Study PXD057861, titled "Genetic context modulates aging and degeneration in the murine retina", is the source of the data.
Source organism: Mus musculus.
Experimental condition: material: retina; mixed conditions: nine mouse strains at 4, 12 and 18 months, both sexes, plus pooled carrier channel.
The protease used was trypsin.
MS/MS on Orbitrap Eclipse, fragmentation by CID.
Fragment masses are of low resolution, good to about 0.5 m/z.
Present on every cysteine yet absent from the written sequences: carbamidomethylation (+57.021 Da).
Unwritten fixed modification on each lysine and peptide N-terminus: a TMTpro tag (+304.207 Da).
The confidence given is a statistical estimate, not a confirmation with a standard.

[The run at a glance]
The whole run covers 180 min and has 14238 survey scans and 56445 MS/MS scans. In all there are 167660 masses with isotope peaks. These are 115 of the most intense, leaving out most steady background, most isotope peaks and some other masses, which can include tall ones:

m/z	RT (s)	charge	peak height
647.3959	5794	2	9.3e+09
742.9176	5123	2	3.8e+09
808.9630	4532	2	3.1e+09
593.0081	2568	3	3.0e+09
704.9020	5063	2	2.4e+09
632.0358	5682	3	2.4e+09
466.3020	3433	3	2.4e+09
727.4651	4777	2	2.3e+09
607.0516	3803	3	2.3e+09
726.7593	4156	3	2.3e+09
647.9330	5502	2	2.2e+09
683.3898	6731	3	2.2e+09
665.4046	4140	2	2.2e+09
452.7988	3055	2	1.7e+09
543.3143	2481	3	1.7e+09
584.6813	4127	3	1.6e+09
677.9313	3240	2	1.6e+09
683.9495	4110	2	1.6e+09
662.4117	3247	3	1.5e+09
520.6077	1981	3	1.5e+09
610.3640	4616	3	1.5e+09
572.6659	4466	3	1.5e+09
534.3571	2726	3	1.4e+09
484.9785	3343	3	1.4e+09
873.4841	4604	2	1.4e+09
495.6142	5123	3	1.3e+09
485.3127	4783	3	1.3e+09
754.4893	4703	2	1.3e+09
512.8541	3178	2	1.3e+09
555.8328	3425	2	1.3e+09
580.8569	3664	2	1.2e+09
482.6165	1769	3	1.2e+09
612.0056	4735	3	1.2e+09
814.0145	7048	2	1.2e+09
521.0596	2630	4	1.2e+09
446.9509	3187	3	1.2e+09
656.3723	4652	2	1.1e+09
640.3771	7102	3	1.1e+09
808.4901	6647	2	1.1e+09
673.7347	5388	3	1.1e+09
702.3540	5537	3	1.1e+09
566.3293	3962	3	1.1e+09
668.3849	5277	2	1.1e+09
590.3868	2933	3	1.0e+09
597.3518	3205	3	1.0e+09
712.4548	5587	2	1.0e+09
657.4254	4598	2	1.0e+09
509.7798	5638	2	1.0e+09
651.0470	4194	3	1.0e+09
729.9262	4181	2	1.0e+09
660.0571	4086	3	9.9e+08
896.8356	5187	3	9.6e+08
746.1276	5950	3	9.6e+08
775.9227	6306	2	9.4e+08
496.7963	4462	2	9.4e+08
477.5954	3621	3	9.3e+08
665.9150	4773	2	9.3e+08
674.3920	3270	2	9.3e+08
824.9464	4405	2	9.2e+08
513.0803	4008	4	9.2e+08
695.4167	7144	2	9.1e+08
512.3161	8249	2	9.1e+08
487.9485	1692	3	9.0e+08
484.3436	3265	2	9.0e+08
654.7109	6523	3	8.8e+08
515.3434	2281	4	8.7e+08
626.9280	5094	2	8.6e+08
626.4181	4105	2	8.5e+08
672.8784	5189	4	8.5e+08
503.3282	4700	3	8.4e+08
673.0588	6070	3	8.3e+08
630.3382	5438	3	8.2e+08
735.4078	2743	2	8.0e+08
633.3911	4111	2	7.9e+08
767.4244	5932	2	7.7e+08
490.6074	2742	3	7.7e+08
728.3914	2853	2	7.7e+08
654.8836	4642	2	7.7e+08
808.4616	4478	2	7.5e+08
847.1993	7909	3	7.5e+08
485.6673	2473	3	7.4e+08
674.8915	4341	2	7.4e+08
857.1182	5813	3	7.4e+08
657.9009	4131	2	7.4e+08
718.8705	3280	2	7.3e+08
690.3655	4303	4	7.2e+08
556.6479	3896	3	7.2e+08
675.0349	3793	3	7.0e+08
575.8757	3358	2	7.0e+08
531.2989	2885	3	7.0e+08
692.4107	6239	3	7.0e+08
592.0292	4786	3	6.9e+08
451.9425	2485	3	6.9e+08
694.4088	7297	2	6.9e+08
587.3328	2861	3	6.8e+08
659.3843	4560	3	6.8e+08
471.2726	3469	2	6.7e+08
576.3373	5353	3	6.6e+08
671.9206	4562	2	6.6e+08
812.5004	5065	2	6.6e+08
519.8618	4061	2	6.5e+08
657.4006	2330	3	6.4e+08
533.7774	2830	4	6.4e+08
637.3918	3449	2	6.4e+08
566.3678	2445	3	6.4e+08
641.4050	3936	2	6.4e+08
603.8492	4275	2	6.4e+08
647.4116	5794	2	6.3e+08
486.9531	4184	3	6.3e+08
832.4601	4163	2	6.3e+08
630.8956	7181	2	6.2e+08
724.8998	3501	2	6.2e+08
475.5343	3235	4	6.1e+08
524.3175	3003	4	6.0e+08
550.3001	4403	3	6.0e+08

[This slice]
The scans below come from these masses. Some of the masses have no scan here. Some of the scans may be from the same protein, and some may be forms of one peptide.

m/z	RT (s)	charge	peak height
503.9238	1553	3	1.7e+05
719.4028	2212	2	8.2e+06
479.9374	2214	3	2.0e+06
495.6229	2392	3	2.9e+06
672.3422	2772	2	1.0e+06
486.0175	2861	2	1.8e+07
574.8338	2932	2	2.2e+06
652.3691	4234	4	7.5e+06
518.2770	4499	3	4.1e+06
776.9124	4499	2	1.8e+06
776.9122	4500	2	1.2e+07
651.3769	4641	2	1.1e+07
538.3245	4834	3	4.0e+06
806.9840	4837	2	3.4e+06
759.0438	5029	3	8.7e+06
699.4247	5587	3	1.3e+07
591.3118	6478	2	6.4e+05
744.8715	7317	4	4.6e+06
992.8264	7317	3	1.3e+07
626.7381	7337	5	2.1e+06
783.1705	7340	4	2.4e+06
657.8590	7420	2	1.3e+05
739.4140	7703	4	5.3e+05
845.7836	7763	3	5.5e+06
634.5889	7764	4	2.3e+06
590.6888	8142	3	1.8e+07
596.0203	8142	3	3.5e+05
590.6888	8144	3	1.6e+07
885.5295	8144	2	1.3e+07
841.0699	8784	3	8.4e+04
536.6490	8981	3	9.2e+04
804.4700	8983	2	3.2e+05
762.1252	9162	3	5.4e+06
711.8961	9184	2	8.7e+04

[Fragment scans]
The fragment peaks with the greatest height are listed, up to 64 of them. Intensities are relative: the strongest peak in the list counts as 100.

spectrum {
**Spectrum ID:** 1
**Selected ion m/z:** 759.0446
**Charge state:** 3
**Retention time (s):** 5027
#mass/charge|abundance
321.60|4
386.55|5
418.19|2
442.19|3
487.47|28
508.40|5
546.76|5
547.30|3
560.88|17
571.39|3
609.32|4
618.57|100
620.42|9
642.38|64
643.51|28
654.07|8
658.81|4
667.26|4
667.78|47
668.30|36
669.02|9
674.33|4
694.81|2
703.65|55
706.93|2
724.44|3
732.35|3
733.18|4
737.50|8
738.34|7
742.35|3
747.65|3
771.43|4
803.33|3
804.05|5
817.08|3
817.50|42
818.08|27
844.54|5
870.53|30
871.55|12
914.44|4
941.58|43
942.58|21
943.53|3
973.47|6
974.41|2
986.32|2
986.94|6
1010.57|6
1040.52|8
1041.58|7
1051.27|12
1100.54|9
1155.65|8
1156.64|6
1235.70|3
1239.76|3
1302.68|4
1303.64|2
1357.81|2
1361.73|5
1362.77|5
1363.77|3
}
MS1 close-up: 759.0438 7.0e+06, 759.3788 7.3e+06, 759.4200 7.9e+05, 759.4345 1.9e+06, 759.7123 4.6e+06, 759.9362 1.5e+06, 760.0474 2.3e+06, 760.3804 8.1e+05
Candidate: HEAESDFDVADLPQLER
Posterior probability: 0.99
Close rivals: none
Marked peaks: {"442.19": "b(1)", "487.47": "b(6)²⁺", "560.88": "b(7)²⁺", "571.39": "b(2)", "609.32": "b(8)-H2O²⁺", "618.57": "b(8)²⁺", "642.38": "y(5) or b(3)", "667.78": "b(9)²⁺", "703.65": "b(10)²⁺", "737.50": "y(6)-H2O", "771.43": "b(4)", "817.50": "y(14)²⁺ or b(12)²⁺", "870.53": "y(7)", "871.55": "y(7) 13C", "941.58": "y(8)", "942.58": "y(8) 13C", "973.47": "b(6)", "974.41": "b(6) 13C", "1040.52": "y(9)", "1051.27": "b(16)²⁺", "1155.65": "y(10)", "1156.64": "y(10) 13C", "1235.70": "b(8)", "1302.68": "y(11)", "1303.64": "y(11) 13C"}

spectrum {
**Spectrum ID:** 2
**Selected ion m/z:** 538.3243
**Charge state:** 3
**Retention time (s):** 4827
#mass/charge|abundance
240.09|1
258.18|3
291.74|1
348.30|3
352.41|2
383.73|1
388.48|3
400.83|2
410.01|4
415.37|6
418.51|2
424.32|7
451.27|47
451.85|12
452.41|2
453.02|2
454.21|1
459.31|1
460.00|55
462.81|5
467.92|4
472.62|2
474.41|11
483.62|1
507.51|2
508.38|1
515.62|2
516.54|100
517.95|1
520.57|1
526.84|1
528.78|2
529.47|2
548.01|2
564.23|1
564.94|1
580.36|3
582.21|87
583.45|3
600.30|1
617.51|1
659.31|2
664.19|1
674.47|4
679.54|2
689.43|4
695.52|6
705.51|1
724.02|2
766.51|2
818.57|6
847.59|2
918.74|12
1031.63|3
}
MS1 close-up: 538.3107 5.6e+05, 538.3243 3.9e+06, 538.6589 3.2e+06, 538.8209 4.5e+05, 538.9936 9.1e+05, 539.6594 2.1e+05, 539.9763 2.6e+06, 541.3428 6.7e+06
Candidate: LAQTEALMK
Posterior probability: 0.99
Close rivals: none
Marked peaks: {"348.30": "y(3)²⁺", "415.37": "b(5)-H2O²⁺", "418.51": "b(1)", "424.32": "b(5)²⁺", "451.27": "y(1)", "460.00": "b(6)²⁺", "507.51": "b(7)-H2O²⁺", "516.54": "b(7)²⁺", "582.21": "y(2) or b(8)²⁺", "695.52": "y(3)", "766.51": "y(4)", "918.74": "b(6)", "1031.63": "b(7)"}

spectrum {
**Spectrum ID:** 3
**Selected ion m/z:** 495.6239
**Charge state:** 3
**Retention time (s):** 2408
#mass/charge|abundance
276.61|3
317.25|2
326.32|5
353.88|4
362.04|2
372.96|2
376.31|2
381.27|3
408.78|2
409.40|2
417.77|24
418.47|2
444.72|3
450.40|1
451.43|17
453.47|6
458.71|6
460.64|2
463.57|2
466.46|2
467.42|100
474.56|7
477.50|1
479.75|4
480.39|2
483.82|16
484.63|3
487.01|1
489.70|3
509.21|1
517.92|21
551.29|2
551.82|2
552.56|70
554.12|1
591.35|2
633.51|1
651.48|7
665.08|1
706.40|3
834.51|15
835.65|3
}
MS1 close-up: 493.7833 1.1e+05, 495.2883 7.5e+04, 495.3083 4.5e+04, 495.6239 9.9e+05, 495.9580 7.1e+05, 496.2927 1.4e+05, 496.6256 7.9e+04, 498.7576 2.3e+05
Candidate: ATNDQVTK
Posterior probability: 0.99
Close rivals: none
Marked peaks: {"326.32": "y(3)²⁺", "353.88": "b(4)²⁺", "381.27": "y(4)-H2O²⁺", "417.77": "b(5)²⁺", "451.43": "y(1)", "467.42": "b(6)²⁺", "517.92": "b(7)²⁺", "552.56": "y(2)", "591.35": "b(3)", "651.48": "y(3)", "706.40": "b(4)", "834.51": "b(5)", "835.65": "b(5) 13C"}

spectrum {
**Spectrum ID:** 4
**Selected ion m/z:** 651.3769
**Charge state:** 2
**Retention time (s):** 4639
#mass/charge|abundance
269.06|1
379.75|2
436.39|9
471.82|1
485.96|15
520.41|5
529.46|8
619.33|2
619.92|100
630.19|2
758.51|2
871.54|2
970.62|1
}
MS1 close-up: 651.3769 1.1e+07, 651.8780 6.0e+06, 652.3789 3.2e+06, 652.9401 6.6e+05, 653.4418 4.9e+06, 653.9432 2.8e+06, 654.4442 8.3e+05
Candidate: none found

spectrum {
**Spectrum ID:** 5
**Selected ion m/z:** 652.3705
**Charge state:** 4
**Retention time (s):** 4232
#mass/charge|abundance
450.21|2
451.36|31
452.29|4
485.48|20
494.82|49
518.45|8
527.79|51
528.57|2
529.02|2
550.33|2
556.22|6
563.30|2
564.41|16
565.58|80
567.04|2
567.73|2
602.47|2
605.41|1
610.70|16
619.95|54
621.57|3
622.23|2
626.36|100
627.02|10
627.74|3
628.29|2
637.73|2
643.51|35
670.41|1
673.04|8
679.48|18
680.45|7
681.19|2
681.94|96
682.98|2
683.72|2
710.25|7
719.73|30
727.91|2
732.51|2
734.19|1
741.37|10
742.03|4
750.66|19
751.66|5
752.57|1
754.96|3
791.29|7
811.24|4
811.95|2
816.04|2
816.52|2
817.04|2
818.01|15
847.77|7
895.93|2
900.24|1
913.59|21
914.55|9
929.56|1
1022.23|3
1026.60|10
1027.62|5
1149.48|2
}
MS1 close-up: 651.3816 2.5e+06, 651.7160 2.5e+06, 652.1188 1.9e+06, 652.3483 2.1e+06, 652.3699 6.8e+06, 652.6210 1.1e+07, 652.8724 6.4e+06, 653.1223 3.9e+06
Candidate: KFNECGHVLYADIK
Posterior probability: 0.99
Close rivals: none
Marked peaks: {"451.36": "y(1)", "452.29": "y(1) 13C", "494.82": "b(7)³⁺", "527.79": "b(8)³⁺", "564.41": "y(2)", "565.58": "b(9)³⁺", "619.95": "b(10)³⁺", "643.51": "b(11)³⁺", "673.04": "b(6)²⁺", "679.48": "y(3)", "680.45": "y(3) 13C", "681.94": "b(12)³⁺", "719.73": "b(13)³⁺", "741.37": "b(7)²⁺", "750.66": "y(4)", "751.66": "y(4) 13C", "913.59": "y(5)", "914.55": "y(5) 13C", "1022.23": "b(12)²⁺", "1026.60": "y(6)", "1027.62": "y(6) 13C"}

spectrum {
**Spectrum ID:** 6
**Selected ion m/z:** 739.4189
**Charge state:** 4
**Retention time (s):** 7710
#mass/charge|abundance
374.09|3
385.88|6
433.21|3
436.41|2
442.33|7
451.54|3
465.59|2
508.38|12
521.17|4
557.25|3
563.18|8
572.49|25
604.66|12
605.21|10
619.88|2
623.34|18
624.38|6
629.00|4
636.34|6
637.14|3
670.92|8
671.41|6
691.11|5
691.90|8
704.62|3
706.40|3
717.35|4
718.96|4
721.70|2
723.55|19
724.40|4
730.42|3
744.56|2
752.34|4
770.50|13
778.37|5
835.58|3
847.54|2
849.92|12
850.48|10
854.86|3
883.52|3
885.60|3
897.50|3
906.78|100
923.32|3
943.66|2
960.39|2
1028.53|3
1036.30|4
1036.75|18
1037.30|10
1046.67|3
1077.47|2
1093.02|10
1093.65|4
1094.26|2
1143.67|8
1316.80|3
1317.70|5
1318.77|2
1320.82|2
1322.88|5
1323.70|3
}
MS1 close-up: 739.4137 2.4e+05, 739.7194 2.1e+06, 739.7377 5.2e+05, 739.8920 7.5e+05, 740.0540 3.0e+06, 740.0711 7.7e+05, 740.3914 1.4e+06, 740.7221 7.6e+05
Candidate: FKLDLDFPNLPYLM[+15.9949]DGK
Posterior probability: 0.99
Close rivals: none
Marked peaks: {"451.54": "y(1)", "508.38": "y(2)", "572.49": "y(7)²⁺", "604.66": "b(5)-H2O²⁺", "623.34": "y(3)", "624.38": "y(3) 13C", "629.00": "y(8)²⁺", "770.50": "y(4)", "849.92": "b(9)²⁺", "883.52": "y(5)", "906.78": "b(10)²⁺", "1036.30": "y(15)²⁺", "1036.75": "b(12)²⁺", "1046.67": "y(6)", "1093.02": "b(13)²⁺", "1143.67": "y(7)", "1322.88": "b(6)-H2O", "1323.70": "b(6)-H2O 13C"}

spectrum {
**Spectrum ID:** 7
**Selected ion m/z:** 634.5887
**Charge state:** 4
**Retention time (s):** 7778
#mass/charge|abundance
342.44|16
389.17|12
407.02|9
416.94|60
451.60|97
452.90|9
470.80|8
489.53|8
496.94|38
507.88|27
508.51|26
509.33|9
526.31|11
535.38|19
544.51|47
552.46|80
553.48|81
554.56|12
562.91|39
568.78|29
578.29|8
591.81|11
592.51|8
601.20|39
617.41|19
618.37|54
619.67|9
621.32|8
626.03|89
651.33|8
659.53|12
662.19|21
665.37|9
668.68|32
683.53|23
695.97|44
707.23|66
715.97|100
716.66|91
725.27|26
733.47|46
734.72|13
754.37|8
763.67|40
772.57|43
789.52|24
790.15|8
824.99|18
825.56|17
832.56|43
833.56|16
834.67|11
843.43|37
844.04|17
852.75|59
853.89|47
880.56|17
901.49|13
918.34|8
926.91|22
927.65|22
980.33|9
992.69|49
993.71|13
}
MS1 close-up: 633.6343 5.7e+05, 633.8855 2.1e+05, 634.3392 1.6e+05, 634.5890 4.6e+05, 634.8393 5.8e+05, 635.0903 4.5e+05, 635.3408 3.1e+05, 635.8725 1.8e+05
Candidate: ALEDVCIETIEAGFMTK
Posterior probability: 0.99
Close rivals: none
Marked peaks: {"342.44": "y(3)²⁺", "489.53": "b(2)", "535.38": "y(2)-NH3", "552.46": "y(2)", "601.20": "y(8)²⁺", "651.33": "y(9)²⁺", "659.53": "b(9)-H2O²⁺", "668.68": "b(9)²⁺", "683.53": "y(3)", "715.97": "y(10)²⁺", "725.27": "b(10)²⁺", "733.47": "b(4)", "772.57": "y(11)²⁺", "789.52": "b(11)²⁺", "824.99": "b(12)²⁺", "832.56": "b(5)", "833.56": "b(5) 13C", "852.75": "y(12)²⁺", "992.69": "b(15)²⁺"}

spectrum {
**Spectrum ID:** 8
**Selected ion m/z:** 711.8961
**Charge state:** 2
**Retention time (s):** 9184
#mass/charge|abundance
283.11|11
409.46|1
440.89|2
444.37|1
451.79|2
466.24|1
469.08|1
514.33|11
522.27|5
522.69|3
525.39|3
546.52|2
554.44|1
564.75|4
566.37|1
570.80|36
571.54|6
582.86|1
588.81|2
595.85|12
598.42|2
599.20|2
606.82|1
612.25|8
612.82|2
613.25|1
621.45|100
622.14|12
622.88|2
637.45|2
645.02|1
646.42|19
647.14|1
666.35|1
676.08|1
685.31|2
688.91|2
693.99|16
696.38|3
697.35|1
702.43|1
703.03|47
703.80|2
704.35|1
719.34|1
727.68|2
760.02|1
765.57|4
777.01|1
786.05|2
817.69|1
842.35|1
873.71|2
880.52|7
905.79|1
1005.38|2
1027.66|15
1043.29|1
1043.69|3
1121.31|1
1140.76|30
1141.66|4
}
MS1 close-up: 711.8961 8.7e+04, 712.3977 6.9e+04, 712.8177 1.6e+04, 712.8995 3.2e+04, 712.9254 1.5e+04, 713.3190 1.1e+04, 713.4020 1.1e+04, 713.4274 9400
Candidate: LTFVDFLTY
Posterior probability: 0.99
Close rivals: none
Marked peaks: {"283.11": "y(2)", "525.39": "y(4)-H2O", "703.03": "precursor-H2O²⁺", "765.57": "b(4)", "880.52": "b(5)", "1027.66": "b(6)", "1140.76": "b(7)", "1141.66": "b(7) 13C"}

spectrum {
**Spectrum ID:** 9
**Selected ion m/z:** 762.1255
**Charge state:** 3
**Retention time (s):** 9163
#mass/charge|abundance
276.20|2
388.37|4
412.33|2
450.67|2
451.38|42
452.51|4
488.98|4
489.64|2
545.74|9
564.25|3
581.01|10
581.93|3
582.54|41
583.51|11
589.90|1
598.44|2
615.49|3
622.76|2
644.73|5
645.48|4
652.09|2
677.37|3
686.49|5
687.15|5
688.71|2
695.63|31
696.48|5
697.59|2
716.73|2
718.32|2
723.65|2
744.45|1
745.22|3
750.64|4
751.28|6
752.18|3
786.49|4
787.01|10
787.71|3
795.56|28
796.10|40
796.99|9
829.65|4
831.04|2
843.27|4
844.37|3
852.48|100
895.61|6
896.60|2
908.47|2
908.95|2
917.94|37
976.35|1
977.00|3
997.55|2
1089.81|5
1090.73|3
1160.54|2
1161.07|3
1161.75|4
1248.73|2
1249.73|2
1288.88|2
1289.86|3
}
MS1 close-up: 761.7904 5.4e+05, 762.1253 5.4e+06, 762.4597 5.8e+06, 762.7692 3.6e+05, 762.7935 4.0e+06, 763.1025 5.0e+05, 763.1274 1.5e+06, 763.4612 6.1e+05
Relative to scan 2, this peptide measures about 671.40 Da heavier. Shared peaks include that scan's y(1). Shifted by that mass, divided by the ion's charge: scan 2's b(1) to 1089.81 (b(7) here), b(6)²⁺ to 795.56 (b(12)²⁺ here), b(7)²⁺ to 852.48 (b(13)²⁺ here).
Candidate: ILLANFLAQTEALMK
Posterior probability: 0.99
Close rivals: none
Marked peaks: {"451.38": "y(1)", "452.51": "y(1) 13C", "545.74": "b(7)²⁺", "581.01": "b(8)²⁺", "582.54": "y(2)", "583.51": "y(2) 13C", "644.73": "b(3)", "695.63": "y(3) or b(10)²⁺", "795.56": "b(12)²⁺", "829.65": "b(5)", "843.27": "b(13)-H2O²⁺", "852.48": "b(13)²⁺", "895.61": "y(5)", "896.60": "y(5) 13C", "917.94": "b(14)²⁺", "1089.81": "b(7)", "1090.73": "b(7) 13C", "1288.88": "b(9)"}

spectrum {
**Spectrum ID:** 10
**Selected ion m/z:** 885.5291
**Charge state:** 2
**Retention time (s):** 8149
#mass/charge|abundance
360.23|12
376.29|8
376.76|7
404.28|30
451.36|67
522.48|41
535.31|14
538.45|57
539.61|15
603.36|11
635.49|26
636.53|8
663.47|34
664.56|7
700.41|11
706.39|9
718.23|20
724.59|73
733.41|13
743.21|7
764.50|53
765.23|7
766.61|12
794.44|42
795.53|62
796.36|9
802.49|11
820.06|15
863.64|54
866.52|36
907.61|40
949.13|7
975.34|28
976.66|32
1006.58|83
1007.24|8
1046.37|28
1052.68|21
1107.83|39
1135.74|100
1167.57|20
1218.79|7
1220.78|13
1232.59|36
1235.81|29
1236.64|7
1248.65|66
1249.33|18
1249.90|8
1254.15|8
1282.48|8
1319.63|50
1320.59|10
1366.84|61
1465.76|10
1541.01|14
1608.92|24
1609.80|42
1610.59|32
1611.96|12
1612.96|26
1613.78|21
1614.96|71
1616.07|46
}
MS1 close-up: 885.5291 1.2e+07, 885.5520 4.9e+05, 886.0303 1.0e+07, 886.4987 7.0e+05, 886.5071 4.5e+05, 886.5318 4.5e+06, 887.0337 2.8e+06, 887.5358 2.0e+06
Candidate: VMQMLVELAK
Posterior probability: 0.99
Close rivals: none
Marked peaks: {"376.29": "a(1)", "404.28": "b(1)", "451.36": "y(1)", "522.48": "y(2)", "535.31": "b(2)", "635.49": "y(3)", "636.53": "y(3) 13C", "663.47": "b(3)", "664.56": "b(3) 13C", "764.50": "y(4)", "766.61": "a(4)", "794.44": "b(4)", "863.64": "y(5)", "907.61": "b(5)", "976.66": "y(6)", "1006.58": "b(6)", "1107.83": "y(7)", "1135.74": "b(7)", "1218.79": "y(8)-NH3", "1220.78": "a(8)", "1235.81": "y(8)", "1236.64": "y(8) 13C", "1248.65": "b(8)", "1366.84": "y(9)"}

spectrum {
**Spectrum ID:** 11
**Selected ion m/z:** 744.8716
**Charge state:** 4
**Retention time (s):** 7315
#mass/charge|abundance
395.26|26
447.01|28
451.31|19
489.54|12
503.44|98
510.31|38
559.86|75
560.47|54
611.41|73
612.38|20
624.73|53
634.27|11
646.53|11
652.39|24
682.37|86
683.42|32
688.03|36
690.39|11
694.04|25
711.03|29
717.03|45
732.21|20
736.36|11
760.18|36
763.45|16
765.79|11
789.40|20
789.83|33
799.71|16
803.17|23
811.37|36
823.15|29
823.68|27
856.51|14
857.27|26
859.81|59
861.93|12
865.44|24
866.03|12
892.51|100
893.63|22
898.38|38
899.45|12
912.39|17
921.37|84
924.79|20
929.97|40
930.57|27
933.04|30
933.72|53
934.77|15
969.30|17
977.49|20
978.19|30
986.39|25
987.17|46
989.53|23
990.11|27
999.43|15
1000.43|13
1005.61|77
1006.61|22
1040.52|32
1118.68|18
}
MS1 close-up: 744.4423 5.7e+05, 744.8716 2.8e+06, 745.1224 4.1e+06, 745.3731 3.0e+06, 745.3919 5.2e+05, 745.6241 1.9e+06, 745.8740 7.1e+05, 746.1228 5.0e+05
Candidate: LSEEEILENQDLFLTSEATDYGR
Posterior probability: 0.99
Close rivals: none
Marked peaks: {"395.26": "y(3)", "510.31": "y(4)", "611.41": "y(5)", "612.38": "y(5) 13C", "682.37": "y(6)", "683.42": "y(6) 13C", "763.45": "b(4)", "803.17": "b(11)²⁺", "811.37": "y(7)", "859.81": "b(12)²⁺", "865.44": "y(15)²⁺", "892.51": "b(5)", "893.63": "b(5) 13C", "898.38": "y(8)", "899.45": "y(8) 13C", "929.97": "y(16)²⁺", "933.04": "b(13)²⁺", "989.53": "b(14)²⁺", "999.43": "y(9)", "1005.61": "b(6)", "1006.61": "b(6) 13C", "1040.52": "b(15)²⁺", "1118.68": "b(7)"}

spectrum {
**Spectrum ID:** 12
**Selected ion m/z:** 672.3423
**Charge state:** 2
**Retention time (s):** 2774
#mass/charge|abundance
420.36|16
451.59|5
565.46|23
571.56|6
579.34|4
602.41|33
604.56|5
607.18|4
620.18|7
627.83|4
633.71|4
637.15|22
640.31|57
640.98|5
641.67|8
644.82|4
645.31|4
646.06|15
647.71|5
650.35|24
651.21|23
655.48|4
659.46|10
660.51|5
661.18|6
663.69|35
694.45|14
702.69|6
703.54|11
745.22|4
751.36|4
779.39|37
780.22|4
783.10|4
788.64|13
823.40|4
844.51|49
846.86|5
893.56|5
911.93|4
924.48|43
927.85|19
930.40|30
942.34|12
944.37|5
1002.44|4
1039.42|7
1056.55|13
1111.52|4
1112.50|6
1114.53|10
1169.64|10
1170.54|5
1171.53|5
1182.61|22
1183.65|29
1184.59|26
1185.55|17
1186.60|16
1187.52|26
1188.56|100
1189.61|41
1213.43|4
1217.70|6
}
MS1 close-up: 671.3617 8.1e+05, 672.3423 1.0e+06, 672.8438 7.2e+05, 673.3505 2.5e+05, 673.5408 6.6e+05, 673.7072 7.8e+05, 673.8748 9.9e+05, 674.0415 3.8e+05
Candidate: DTEEYNLR
Posterior probability: 0.99
Close rivals: none
Marked peaks: {"420.36": "b(1)", "565.46": "y(4)", "650.35": "b(3)", "663.69": "precursor-H2O²⁺", "694.45": "y(5)", "779.39": "b(4)", "780.22": "b(4) 13C", "823.40": "y(6)", "924.48": "y(7)", "1039.42": "b(6)-NH3", "1056.55": "b(6)", "1169.64": "b(7)", "1170.54": "b(7) 13C"}

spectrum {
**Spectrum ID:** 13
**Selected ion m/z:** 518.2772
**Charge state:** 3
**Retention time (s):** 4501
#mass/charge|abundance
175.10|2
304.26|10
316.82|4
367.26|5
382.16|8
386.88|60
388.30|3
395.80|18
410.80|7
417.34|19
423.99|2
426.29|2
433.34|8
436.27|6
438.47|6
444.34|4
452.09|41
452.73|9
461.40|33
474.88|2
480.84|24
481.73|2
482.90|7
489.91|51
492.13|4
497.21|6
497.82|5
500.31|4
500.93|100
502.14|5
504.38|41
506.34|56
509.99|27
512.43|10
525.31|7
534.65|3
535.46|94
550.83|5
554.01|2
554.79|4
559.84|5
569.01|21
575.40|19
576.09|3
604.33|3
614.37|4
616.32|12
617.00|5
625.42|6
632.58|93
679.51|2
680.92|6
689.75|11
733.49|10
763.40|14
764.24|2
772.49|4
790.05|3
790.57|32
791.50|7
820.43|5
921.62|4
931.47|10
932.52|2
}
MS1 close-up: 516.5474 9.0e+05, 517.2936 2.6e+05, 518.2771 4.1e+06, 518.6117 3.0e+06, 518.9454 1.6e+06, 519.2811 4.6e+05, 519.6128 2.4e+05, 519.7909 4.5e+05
Candidate: MVPTGMGASLER
Posterior probability: 0.99
Close rivals: none
Marked peaks: {"304.26": "y(2)", "395.80": "b(5)²⁺", "410.80": "y(8)²⁺", "417.34": "y(3)", "436.27": "b(1)", "461.40": "y(9)²⁺ or b(6)²⁺", "480.84": "b(7)-H2O²⁺", "489.91": "b(7)²⁺", "504.38": "y(4)", "509.99": "y(10)²⁺", "512.43": "precursor-H2O³⁺", "535.46": "b(2)", "569.01": "b(9)²⁺", "575.40": "y(5)", "625.42": "b(10)²⁺", "632.58": "b(3) or y(6)", "689.75": "b(11)²⁺", "733.49": "b(4)", "763.40": "y(7)", "764.24": "y(7) 13C", "772.49": "b(5)-H2O", "790.57": "b(5)", "791.50": "b(5) 13C", "820.43": "y(8)"}

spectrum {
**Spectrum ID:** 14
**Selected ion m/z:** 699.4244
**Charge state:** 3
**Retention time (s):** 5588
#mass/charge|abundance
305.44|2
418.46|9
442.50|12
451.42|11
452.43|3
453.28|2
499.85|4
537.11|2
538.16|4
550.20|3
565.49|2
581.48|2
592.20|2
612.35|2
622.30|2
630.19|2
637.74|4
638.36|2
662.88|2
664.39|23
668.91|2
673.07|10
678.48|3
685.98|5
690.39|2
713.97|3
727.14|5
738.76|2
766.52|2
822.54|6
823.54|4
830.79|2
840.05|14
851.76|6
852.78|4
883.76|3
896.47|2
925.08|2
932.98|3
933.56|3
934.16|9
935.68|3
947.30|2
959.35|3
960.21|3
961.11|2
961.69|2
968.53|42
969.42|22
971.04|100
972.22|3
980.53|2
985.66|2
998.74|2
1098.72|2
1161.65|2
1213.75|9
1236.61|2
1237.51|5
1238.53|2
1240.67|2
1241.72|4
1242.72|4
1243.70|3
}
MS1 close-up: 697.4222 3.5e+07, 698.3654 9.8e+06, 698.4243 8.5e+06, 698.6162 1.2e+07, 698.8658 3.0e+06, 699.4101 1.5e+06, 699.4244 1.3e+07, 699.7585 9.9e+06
Candidate: IFQEIYDKK
Posterior probability: 0.99
Close rivals: none
Marked peaks: {"418.46": "b(1)", "442.50": "y(2)²⁺", "451.42": "y(1)", "452.43": "y(1) 13C", "565.49": "b(2)", "581.48": "y(4)²⁺", "822.54": "b(4)", "840.05": "y(8)²⁺", "883.76": "y(2)", "935.68": "b(5)", "1098.72": "b(6)", "1161.65": "y(4)", "1213.75": "b(7)"}

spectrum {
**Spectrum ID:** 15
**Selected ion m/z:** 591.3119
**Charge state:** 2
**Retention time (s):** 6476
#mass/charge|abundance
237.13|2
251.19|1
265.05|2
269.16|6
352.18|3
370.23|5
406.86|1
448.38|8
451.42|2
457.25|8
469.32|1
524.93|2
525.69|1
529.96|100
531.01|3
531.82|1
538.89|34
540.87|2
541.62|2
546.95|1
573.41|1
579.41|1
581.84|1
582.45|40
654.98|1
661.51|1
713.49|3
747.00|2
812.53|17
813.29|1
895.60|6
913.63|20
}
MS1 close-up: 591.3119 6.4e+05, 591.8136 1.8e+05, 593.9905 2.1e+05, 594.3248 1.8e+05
Candidate: GFGFVTYS
Posterior probability: 0.80
Close rivals: none
Marked peaks: {"269.16": "y(2)", "352.18": "y(3)-H2O", "370.23": "y(3)", "582.45": "precursor-H2O²⁺", "713.49": "b(4)", "812.53": "b(5)", "895.60": "b(6)-H2O", "913.63": "b(6)"}

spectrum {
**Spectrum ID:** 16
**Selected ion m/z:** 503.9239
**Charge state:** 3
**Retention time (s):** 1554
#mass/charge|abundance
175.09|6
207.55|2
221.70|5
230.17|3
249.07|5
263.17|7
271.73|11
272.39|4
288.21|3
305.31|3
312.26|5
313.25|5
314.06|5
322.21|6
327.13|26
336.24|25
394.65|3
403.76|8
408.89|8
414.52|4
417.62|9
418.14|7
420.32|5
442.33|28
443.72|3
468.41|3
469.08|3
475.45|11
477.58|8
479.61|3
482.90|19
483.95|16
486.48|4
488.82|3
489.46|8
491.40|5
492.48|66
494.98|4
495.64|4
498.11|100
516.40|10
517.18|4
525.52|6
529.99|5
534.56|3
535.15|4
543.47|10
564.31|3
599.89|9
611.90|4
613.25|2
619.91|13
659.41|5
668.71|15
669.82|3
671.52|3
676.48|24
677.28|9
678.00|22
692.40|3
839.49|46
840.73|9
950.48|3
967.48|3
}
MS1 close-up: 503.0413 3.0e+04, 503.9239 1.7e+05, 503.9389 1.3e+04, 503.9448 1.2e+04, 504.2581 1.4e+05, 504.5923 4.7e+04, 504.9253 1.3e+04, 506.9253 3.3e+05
Candidate: HTQYCNNIR
Posterior probability: 0.99
Close rivals: none
Marked peaks: {"221.70": "b(1)²⁺", "288.21": "y(2)", "336.24": "b(3)²⁺", "408.89": "b(4)-H2O²⁺", "417.62": "b(4)²⁺", "420.32": "y(6)²⁺", "442.33": "b(1)", "516.40": "y(4)", "543.47": "b(2)", "611.90": "b(7)²⁺", "668.71": "b(8)²⁺", "671.52": "b(3)", "676.48": "y(5)", "677.28": "y(5) 13C", "839.49": "y(6)", "967.48": "y(7)"}

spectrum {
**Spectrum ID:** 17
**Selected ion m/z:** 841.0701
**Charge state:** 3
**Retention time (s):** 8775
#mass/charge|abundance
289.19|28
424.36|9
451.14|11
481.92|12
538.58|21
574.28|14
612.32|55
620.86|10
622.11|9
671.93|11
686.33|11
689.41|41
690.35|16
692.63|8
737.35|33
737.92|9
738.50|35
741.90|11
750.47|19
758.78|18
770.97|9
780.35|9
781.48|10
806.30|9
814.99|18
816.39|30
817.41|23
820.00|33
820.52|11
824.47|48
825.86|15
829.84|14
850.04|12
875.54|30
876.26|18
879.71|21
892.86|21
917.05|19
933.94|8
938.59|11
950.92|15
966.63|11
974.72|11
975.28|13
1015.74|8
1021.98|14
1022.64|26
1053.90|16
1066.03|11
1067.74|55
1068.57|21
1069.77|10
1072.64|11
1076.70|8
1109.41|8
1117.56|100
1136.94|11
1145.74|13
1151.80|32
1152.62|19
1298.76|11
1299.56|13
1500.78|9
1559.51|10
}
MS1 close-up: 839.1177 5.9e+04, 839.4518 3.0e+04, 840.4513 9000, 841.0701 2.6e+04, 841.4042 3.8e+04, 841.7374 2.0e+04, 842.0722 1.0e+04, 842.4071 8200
Candidate: FGIDPQNM[+15.9949]FEFWDWVGGR
Posterior probability: 0.99
Close rivals: none
Marked peaks: {"289.19": "y(3)", "424.36": "a(1)", "574.28": "y(5)", "612.32": "b(8)²⁺", "686.33": "b(9)²⁺", "689.41": "y(6)", "690.35": "y(6) 13C", "737.35": "b(4)", "750.47": "b(10)²⁺", "780.35": "y(12)²⁺", "814.99": "b(11)-H2O²⁺", "875.54": "y(7)", "892.86": "y(14)²⁺", "917.05": "b(12)²⁺", "974.72": "b(13)²⁺", "1022.64": "y(8)", "1067.74": "b(14)²⁺", "1076.70": "b(7)", "1145.74": "b(16)²⁺", "1151.80": "y(9)", "1152.62": "y(9) 13C", "1298.76": "y(10)"}

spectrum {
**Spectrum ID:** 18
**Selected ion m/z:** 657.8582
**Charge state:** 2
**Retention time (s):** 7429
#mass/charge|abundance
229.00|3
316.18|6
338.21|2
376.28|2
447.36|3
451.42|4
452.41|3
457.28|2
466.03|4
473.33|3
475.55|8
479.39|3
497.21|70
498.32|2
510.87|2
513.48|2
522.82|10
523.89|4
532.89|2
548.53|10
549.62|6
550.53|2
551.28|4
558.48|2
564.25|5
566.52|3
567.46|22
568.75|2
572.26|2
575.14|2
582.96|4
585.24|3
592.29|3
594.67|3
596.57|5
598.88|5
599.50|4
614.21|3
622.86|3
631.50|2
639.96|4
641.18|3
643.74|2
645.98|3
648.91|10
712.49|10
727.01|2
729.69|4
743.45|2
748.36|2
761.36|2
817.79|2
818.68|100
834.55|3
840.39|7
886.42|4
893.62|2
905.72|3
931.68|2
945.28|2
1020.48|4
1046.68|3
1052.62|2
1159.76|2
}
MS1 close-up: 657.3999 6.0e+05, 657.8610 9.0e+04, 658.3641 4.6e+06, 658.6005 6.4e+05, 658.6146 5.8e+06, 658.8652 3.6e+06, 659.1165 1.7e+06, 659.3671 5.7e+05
Candidate: AVPFVPMSY
Posterior probability: 0.99
Close rivals: none
Marked peaks: {"376.28": "b(1)", "447.36": "a(2)", "475.55": "b(2)", "479.39": "y(4)-H2O", "497.21": "y(4)", "498.32": "y(4) 13C", "596.57": "y(5)", "648.91": "precursor-H2O²⁺", "743.45": "y(6)", "818.68": "b(5)", "1046.68": "b(7)"}

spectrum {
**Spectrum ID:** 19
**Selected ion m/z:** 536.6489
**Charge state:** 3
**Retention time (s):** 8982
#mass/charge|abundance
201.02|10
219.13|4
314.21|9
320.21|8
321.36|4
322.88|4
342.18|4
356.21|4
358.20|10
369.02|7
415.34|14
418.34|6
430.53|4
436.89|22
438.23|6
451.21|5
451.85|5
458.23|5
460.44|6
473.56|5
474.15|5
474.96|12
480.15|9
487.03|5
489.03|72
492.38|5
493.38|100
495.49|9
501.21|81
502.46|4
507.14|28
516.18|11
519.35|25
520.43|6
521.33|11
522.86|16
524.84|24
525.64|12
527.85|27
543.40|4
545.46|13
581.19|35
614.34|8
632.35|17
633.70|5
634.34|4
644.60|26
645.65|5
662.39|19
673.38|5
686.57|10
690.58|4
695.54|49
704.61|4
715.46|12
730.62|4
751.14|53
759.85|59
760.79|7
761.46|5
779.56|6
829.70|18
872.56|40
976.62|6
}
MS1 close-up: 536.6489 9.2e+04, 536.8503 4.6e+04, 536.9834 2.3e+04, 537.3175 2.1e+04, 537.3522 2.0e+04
Relative to scan 9, this peptide measures about 676.43 Da lighter. The peaks in common include scan 9's b(3), b(5), b(7)²⁺ and b(8)²⁺. Moved by the same mass: scan 9's y(5) to 219.13 (y(2) here).
Candidate: ILLANFLAQTEA
Posterior probability: 0.99
Close rivals: none
Marked peaks: {"219.13": "y(2)", "320.21": "y(3)", "418.34": "b(1)", "480.15": "b(6)-H2O²⁺", "489.03": "b(6)²⁺", "519.35": "y(5)", "520.43": "y(5) 13C", "545.46": "b(7)²⁺", "581.19": "b(8)²⁺", "632.35": "y(6)", "644.60": "b(3)", "645.65": "b(3) 13C", "686.57": "b(10)-H2O²⁺", "695.54": "b(10)²⁺", "715.46": "b(4)", "751.14": "b(11)-H2O²⁺", "759.85": "b(11)²⁺", "779.56": "y(7)", "829.70": "b(5)", "976.62": "b(6)"}

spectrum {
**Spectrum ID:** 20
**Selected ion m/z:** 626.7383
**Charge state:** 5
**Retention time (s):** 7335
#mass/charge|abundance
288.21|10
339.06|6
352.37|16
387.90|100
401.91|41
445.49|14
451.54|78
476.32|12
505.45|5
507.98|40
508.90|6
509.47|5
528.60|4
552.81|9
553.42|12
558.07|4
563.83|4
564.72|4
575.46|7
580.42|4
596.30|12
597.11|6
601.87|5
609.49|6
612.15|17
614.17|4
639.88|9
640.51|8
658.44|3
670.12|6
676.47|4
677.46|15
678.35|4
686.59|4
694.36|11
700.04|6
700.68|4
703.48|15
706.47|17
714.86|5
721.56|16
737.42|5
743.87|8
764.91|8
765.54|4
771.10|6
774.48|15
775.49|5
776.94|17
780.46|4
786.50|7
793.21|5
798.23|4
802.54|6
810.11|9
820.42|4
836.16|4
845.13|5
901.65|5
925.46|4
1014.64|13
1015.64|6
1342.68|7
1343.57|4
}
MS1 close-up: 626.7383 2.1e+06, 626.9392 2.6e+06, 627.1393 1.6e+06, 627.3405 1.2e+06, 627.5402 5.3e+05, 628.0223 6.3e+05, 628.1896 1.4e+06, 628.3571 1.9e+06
Candidate: GNVQVVIPFLTESYSSSQDPPEK
Posterior probability: 0.99
Close rivals: none
Marked peaks: {"288.21": "b(3)²⁺", "352.37": "b(4)²⁺", "387.90": "y(4)²⁺", "401.91": "b(5)²⁺", "445.49": "y(5)²⁺", "451.54": "y(1) or b(6)²⁺", "476.32": "b(2)", "507.98": "b(7)²⁺", "509.47": "y(6)²⁺", "552.81": "y(7)²⁺", "575.46": "b(3)", "580.42": "y(2)", "596.30": "y(8)²⁺", "639.88": "y(9)²⁺", "677.46": "y(3)", "678.35": "y(3) 13C", "703.48": "b(4)", "721.56": "y(10)²⁺", "764.91": "y(11)²⁺", "774.48": "y(4)", "775.49": "y(4) 13C", "802.54": "b(5)", "836.16": "b(13)-H2O²⁺", "845.13": "b(13)²⁺", "901.65": "b(6)", "1014.64": "b(7)", "1015.64": "b(7) 13C"}

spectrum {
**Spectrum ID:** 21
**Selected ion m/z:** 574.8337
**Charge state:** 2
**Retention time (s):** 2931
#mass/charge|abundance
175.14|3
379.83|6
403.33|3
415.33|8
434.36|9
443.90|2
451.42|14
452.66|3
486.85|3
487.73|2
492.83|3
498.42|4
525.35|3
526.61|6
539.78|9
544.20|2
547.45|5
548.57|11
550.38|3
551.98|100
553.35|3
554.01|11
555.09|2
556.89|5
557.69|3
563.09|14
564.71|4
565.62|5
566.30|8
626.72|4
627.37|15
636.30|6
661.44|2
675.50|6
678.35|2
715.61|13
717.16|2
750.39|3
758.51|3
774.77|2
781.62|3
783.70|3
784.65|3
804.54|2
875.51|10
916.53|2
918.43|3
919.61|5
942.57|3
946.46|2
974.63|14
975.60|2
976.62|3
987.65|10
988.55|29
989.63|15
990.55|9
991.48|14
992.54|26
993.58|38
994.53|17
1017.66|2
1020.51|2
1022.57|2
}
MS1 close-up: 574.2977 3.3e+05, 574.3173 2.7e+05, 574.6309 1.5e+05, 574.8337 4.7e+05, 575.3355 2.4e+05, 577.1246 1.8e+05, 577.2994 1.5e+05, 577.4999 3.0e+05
Candidate: ELQEAVR
Posterior probability: 0.60
Close rivals: none
Marked peaks: {"175.14": "y(1)", "434.36": "b(1)", "547.45": "b(2)", "675.50": "b(3)", "715.61": "y(6)", "804.54": "b(4)", "875.51": "b(5)", "974.63": "b(6)", "975.60": "b(6) 13C"}

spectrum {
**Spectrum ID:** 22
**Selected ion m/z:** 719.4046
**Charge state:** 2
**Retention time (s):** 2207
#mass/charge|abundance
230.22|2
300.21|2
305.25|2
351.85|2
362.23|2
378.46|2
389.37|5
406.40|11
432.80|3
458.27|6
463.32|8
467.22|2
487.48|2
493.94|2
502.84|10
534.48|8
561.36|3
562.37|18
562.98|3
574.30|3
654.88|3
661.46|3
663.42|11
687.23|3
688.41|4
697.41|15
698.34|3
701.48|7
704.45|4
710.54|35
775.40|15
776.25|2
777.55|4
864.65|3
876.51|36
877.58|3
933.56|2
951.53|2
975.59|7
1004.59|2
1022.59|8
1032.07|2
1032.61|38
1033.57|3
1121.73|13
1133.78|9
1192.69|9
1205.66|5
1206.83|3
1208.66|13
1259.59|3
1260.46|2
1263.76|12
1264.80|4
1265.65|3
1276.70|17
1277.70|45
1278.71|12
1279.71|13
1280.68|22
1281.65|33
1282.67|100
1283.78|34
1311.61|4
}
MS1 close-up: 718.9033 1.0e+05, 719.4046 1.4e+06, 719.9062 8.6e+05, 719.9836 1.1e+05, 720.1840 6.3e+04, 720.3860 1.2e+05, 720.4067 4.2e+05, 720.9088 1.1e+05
Candidate: TGVTGGSSAVAAR
Posterior probability: 0.99
Close rivals: none
Marked peaks: {"300.21": "y(3)-NH3", "406.40": "b(1)", "463.32": "b(2)", "534.48": "a(3)", "562.37": "b(3)", "574.30": "y(6)", "661.46": "y(7)", "663.42": "b(4)", "701.48": "y(8)-NH3", "710.54": "precursor-H2O²⁺", "775.40": "y(9)", "776.25": "y(9) 13C", "777.55": "b(6)", "864.65": "b(7)", "876.51": "y(10)", "877.58": "y(10) 13C", "933.56": "b(8)-H2O", "951.53": "b(8)", "975.59": "y(11)", "1004.59": "b(9)-H2O", "1022.59": "b(9)", "1032.61": "y(12)", "1033.57": "y(12) 13C", "1121.73": "b(10)", "1192.69": "b(11)", "1263.76": "b(12)", "1264.80": "b(12) 13C"}

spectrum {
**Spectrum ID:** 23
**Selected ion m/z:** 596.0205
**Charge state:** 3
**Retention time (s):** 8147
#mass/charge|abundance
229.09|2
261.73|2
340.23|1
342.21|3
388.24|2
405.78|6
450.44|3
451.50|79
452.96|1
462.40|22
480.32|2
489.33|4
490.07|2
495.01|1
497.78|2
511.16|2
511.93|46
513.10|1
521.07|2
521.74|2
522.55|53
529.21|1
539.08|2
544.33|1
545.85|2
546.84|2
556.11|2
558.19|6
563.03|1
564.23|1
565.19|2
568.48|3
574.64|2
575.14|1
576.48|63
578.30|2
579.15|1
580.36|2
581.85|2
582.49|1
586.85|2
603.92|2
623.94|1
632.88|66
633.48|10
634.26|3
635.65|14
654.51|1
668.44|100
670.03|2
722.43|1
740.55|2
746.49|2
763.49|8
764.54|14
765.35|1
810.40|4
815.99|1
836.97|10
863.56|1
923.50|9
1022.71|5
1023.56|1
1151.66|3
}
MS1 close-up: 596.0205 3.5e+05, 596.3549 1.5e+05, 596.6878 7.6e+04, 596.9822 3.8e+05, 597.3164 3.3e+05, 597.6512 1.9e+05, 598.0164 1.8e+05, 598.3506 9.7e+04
Against scan 10, the neutral mass is about 16.00 Da heavier. Recurring here: scan 10's y(1), y(2), y(3) and y(4). Shifted by that mass: that scan's b(4) to 810.40, b(5) to 923.50, b(6) to 1022.71, b(7) to 1151.66.
Candidate: VM[+15.9949]QMLVELAK
Posterior probability: 0.75
Close rivals: VMQM[+15.9949]LVELAK, 0.25
The peaks do not settle the modification site.
Marked peaks, taking the likeliest candidate: {"261.73": "y(2)²⁺", "451.50": "y(1)", "462.40": "b(5)²⁺", "511.93": "b(6)²⁺", "522.55": "y(2)", "576.48": "b(7)²⁺", "632.88": "b(8)²⁺", "635.65": "y(3)", "668.44": "b(9)²⁺", "764.54": "y(4)", "765.35": "y(4) 13C", "810.40": "b(4)", "923.50": "b(5)", "1022.71": "b(6)", "1023.56": "b(6) 13C", "1151.66": "b(7)"}

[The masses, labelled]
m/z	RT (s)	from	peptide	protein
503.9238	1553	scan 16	HTQYCNNIR	Uba1
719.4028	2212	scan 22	TGVTGGSSAVAAR	Rgs9bp
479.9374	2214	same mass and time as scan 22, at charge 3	TGVTGGSSAVAAR	Rgs9bp
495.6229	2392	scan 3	ATNDQVTK	Idh1
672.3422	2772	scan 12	DTEEYNLR	Hnrnpa3
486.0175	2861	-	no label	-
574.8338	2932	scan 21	ELQEAVR (uncertain)	Mapk8ip3 (or a close relative), if the peptide is right
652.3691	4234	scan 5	KFNECGHVLYADIK	Hnrnpm
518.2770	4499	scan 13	MVPTGMGASLER	Hnrnpm
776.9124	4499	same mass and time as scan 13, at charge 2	MVPTGMGASLER	Hnrnpm
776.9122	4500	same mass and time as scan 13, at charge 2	MVPTGMGASLER	Hnrnpm
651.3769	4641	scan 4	no label	-
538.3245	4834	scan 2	LAQTEALMK	Gpi
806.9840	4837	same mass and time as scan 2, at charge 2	LAQTEALMK	Gpi
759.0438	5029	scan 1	HEAESDFDVADLPQLER	Rgs9bp
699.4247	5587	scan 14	IFQEIYDKK	Idh1
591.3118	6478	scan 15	GFGFVTYS (uncertain)	Hnrnpa3, if the peptide is right
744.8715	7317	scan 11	LSEEEILENQDLFLTSEATDYGR	Rcn2
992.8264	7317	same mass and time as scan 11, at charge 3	LSEEEILENQDLFLTSEATDYGR	Rcn2
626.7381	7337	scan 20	GNVQVVIPFLTESYSSSQDPPEK	Uba1
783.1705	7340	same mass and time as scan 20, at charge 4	GNVQVVIPFLTESYSSSQDPPEK	Uba1
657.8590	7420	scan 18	AVPFVPMSY	Gtf3c1
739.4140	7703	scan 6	FKLDLDFPNLPYLM[+15.9949]DGK	Gstm5
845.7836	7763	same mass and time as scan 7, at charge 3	ALEDVCIETIEAGFMTK	Idh1
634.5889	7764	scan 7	ALEDVCIETIEAGFMTK	Idh1
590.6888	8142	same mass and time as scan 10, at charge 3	VMQMLVELAK	Gpi
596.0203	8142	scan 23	VM[+15.9949]QMLVELAK (site uncertain)	Gpi
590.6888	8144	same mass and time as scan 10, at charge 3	VMQMLVELAK	Gpi
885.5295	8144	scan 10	VMQMLVELAK	Gpi
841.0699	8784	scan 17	FGIDPQNM[+15.9949]FEFWDWVGGR	Gpi
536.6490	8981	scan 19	ILLANFLAQTEA	Gpi
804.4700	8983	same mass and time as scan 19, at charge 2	ILLANFLAQTEA	Gpi
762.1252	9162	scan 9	ILLANFLAQTEALMK	Gpi
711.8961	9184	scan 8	LTFVDFLTY	Gstm5

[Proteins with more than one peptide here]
- Scans 1 and 22: 2 peptides of Regulator of G-protein signaling 9-binding protein (Rgs9bp, Q148R9). These scans cover residues 115-127 and 136-152 of its 237 residues.
- Scans 2, 9, 10, 17, 19 and 23: 5 peptides of Glucose-6-phosphate isomerase (Gpi, P06745). These scans cover residues 64-73, 256-273 and 424-438 of its 558 residues.
- Scans 3, 7 and 14: 3 peptides of Isocitrate dehydrogenase [NADP] cytoplasmic (Idh1, O88844). These scans cover residues 51-58, 226-234 and 358-374 of its 414 residues.
- Scans 5 and 13: 2 peptides of Heterogeneous nuclear ribonucleoprotein M (Hnrnpm, Q9D0E1). These scans cover residues 531-542 and 671-684 of its 729 residues.
- Scans 6 and 8: 2 peptides of Glutathione S-transferase Mu 5 (Gstm5, P48774). These scans cover residues 54-70 and 156-164 of its 224 residues.
- Scans 16 and 20: 2 peptides of Ubiquitin-like modifier-activating enzyme 1 (Uba1, Q02053). These scans cover residues 605-627 and 715-723 of its 1058 residues.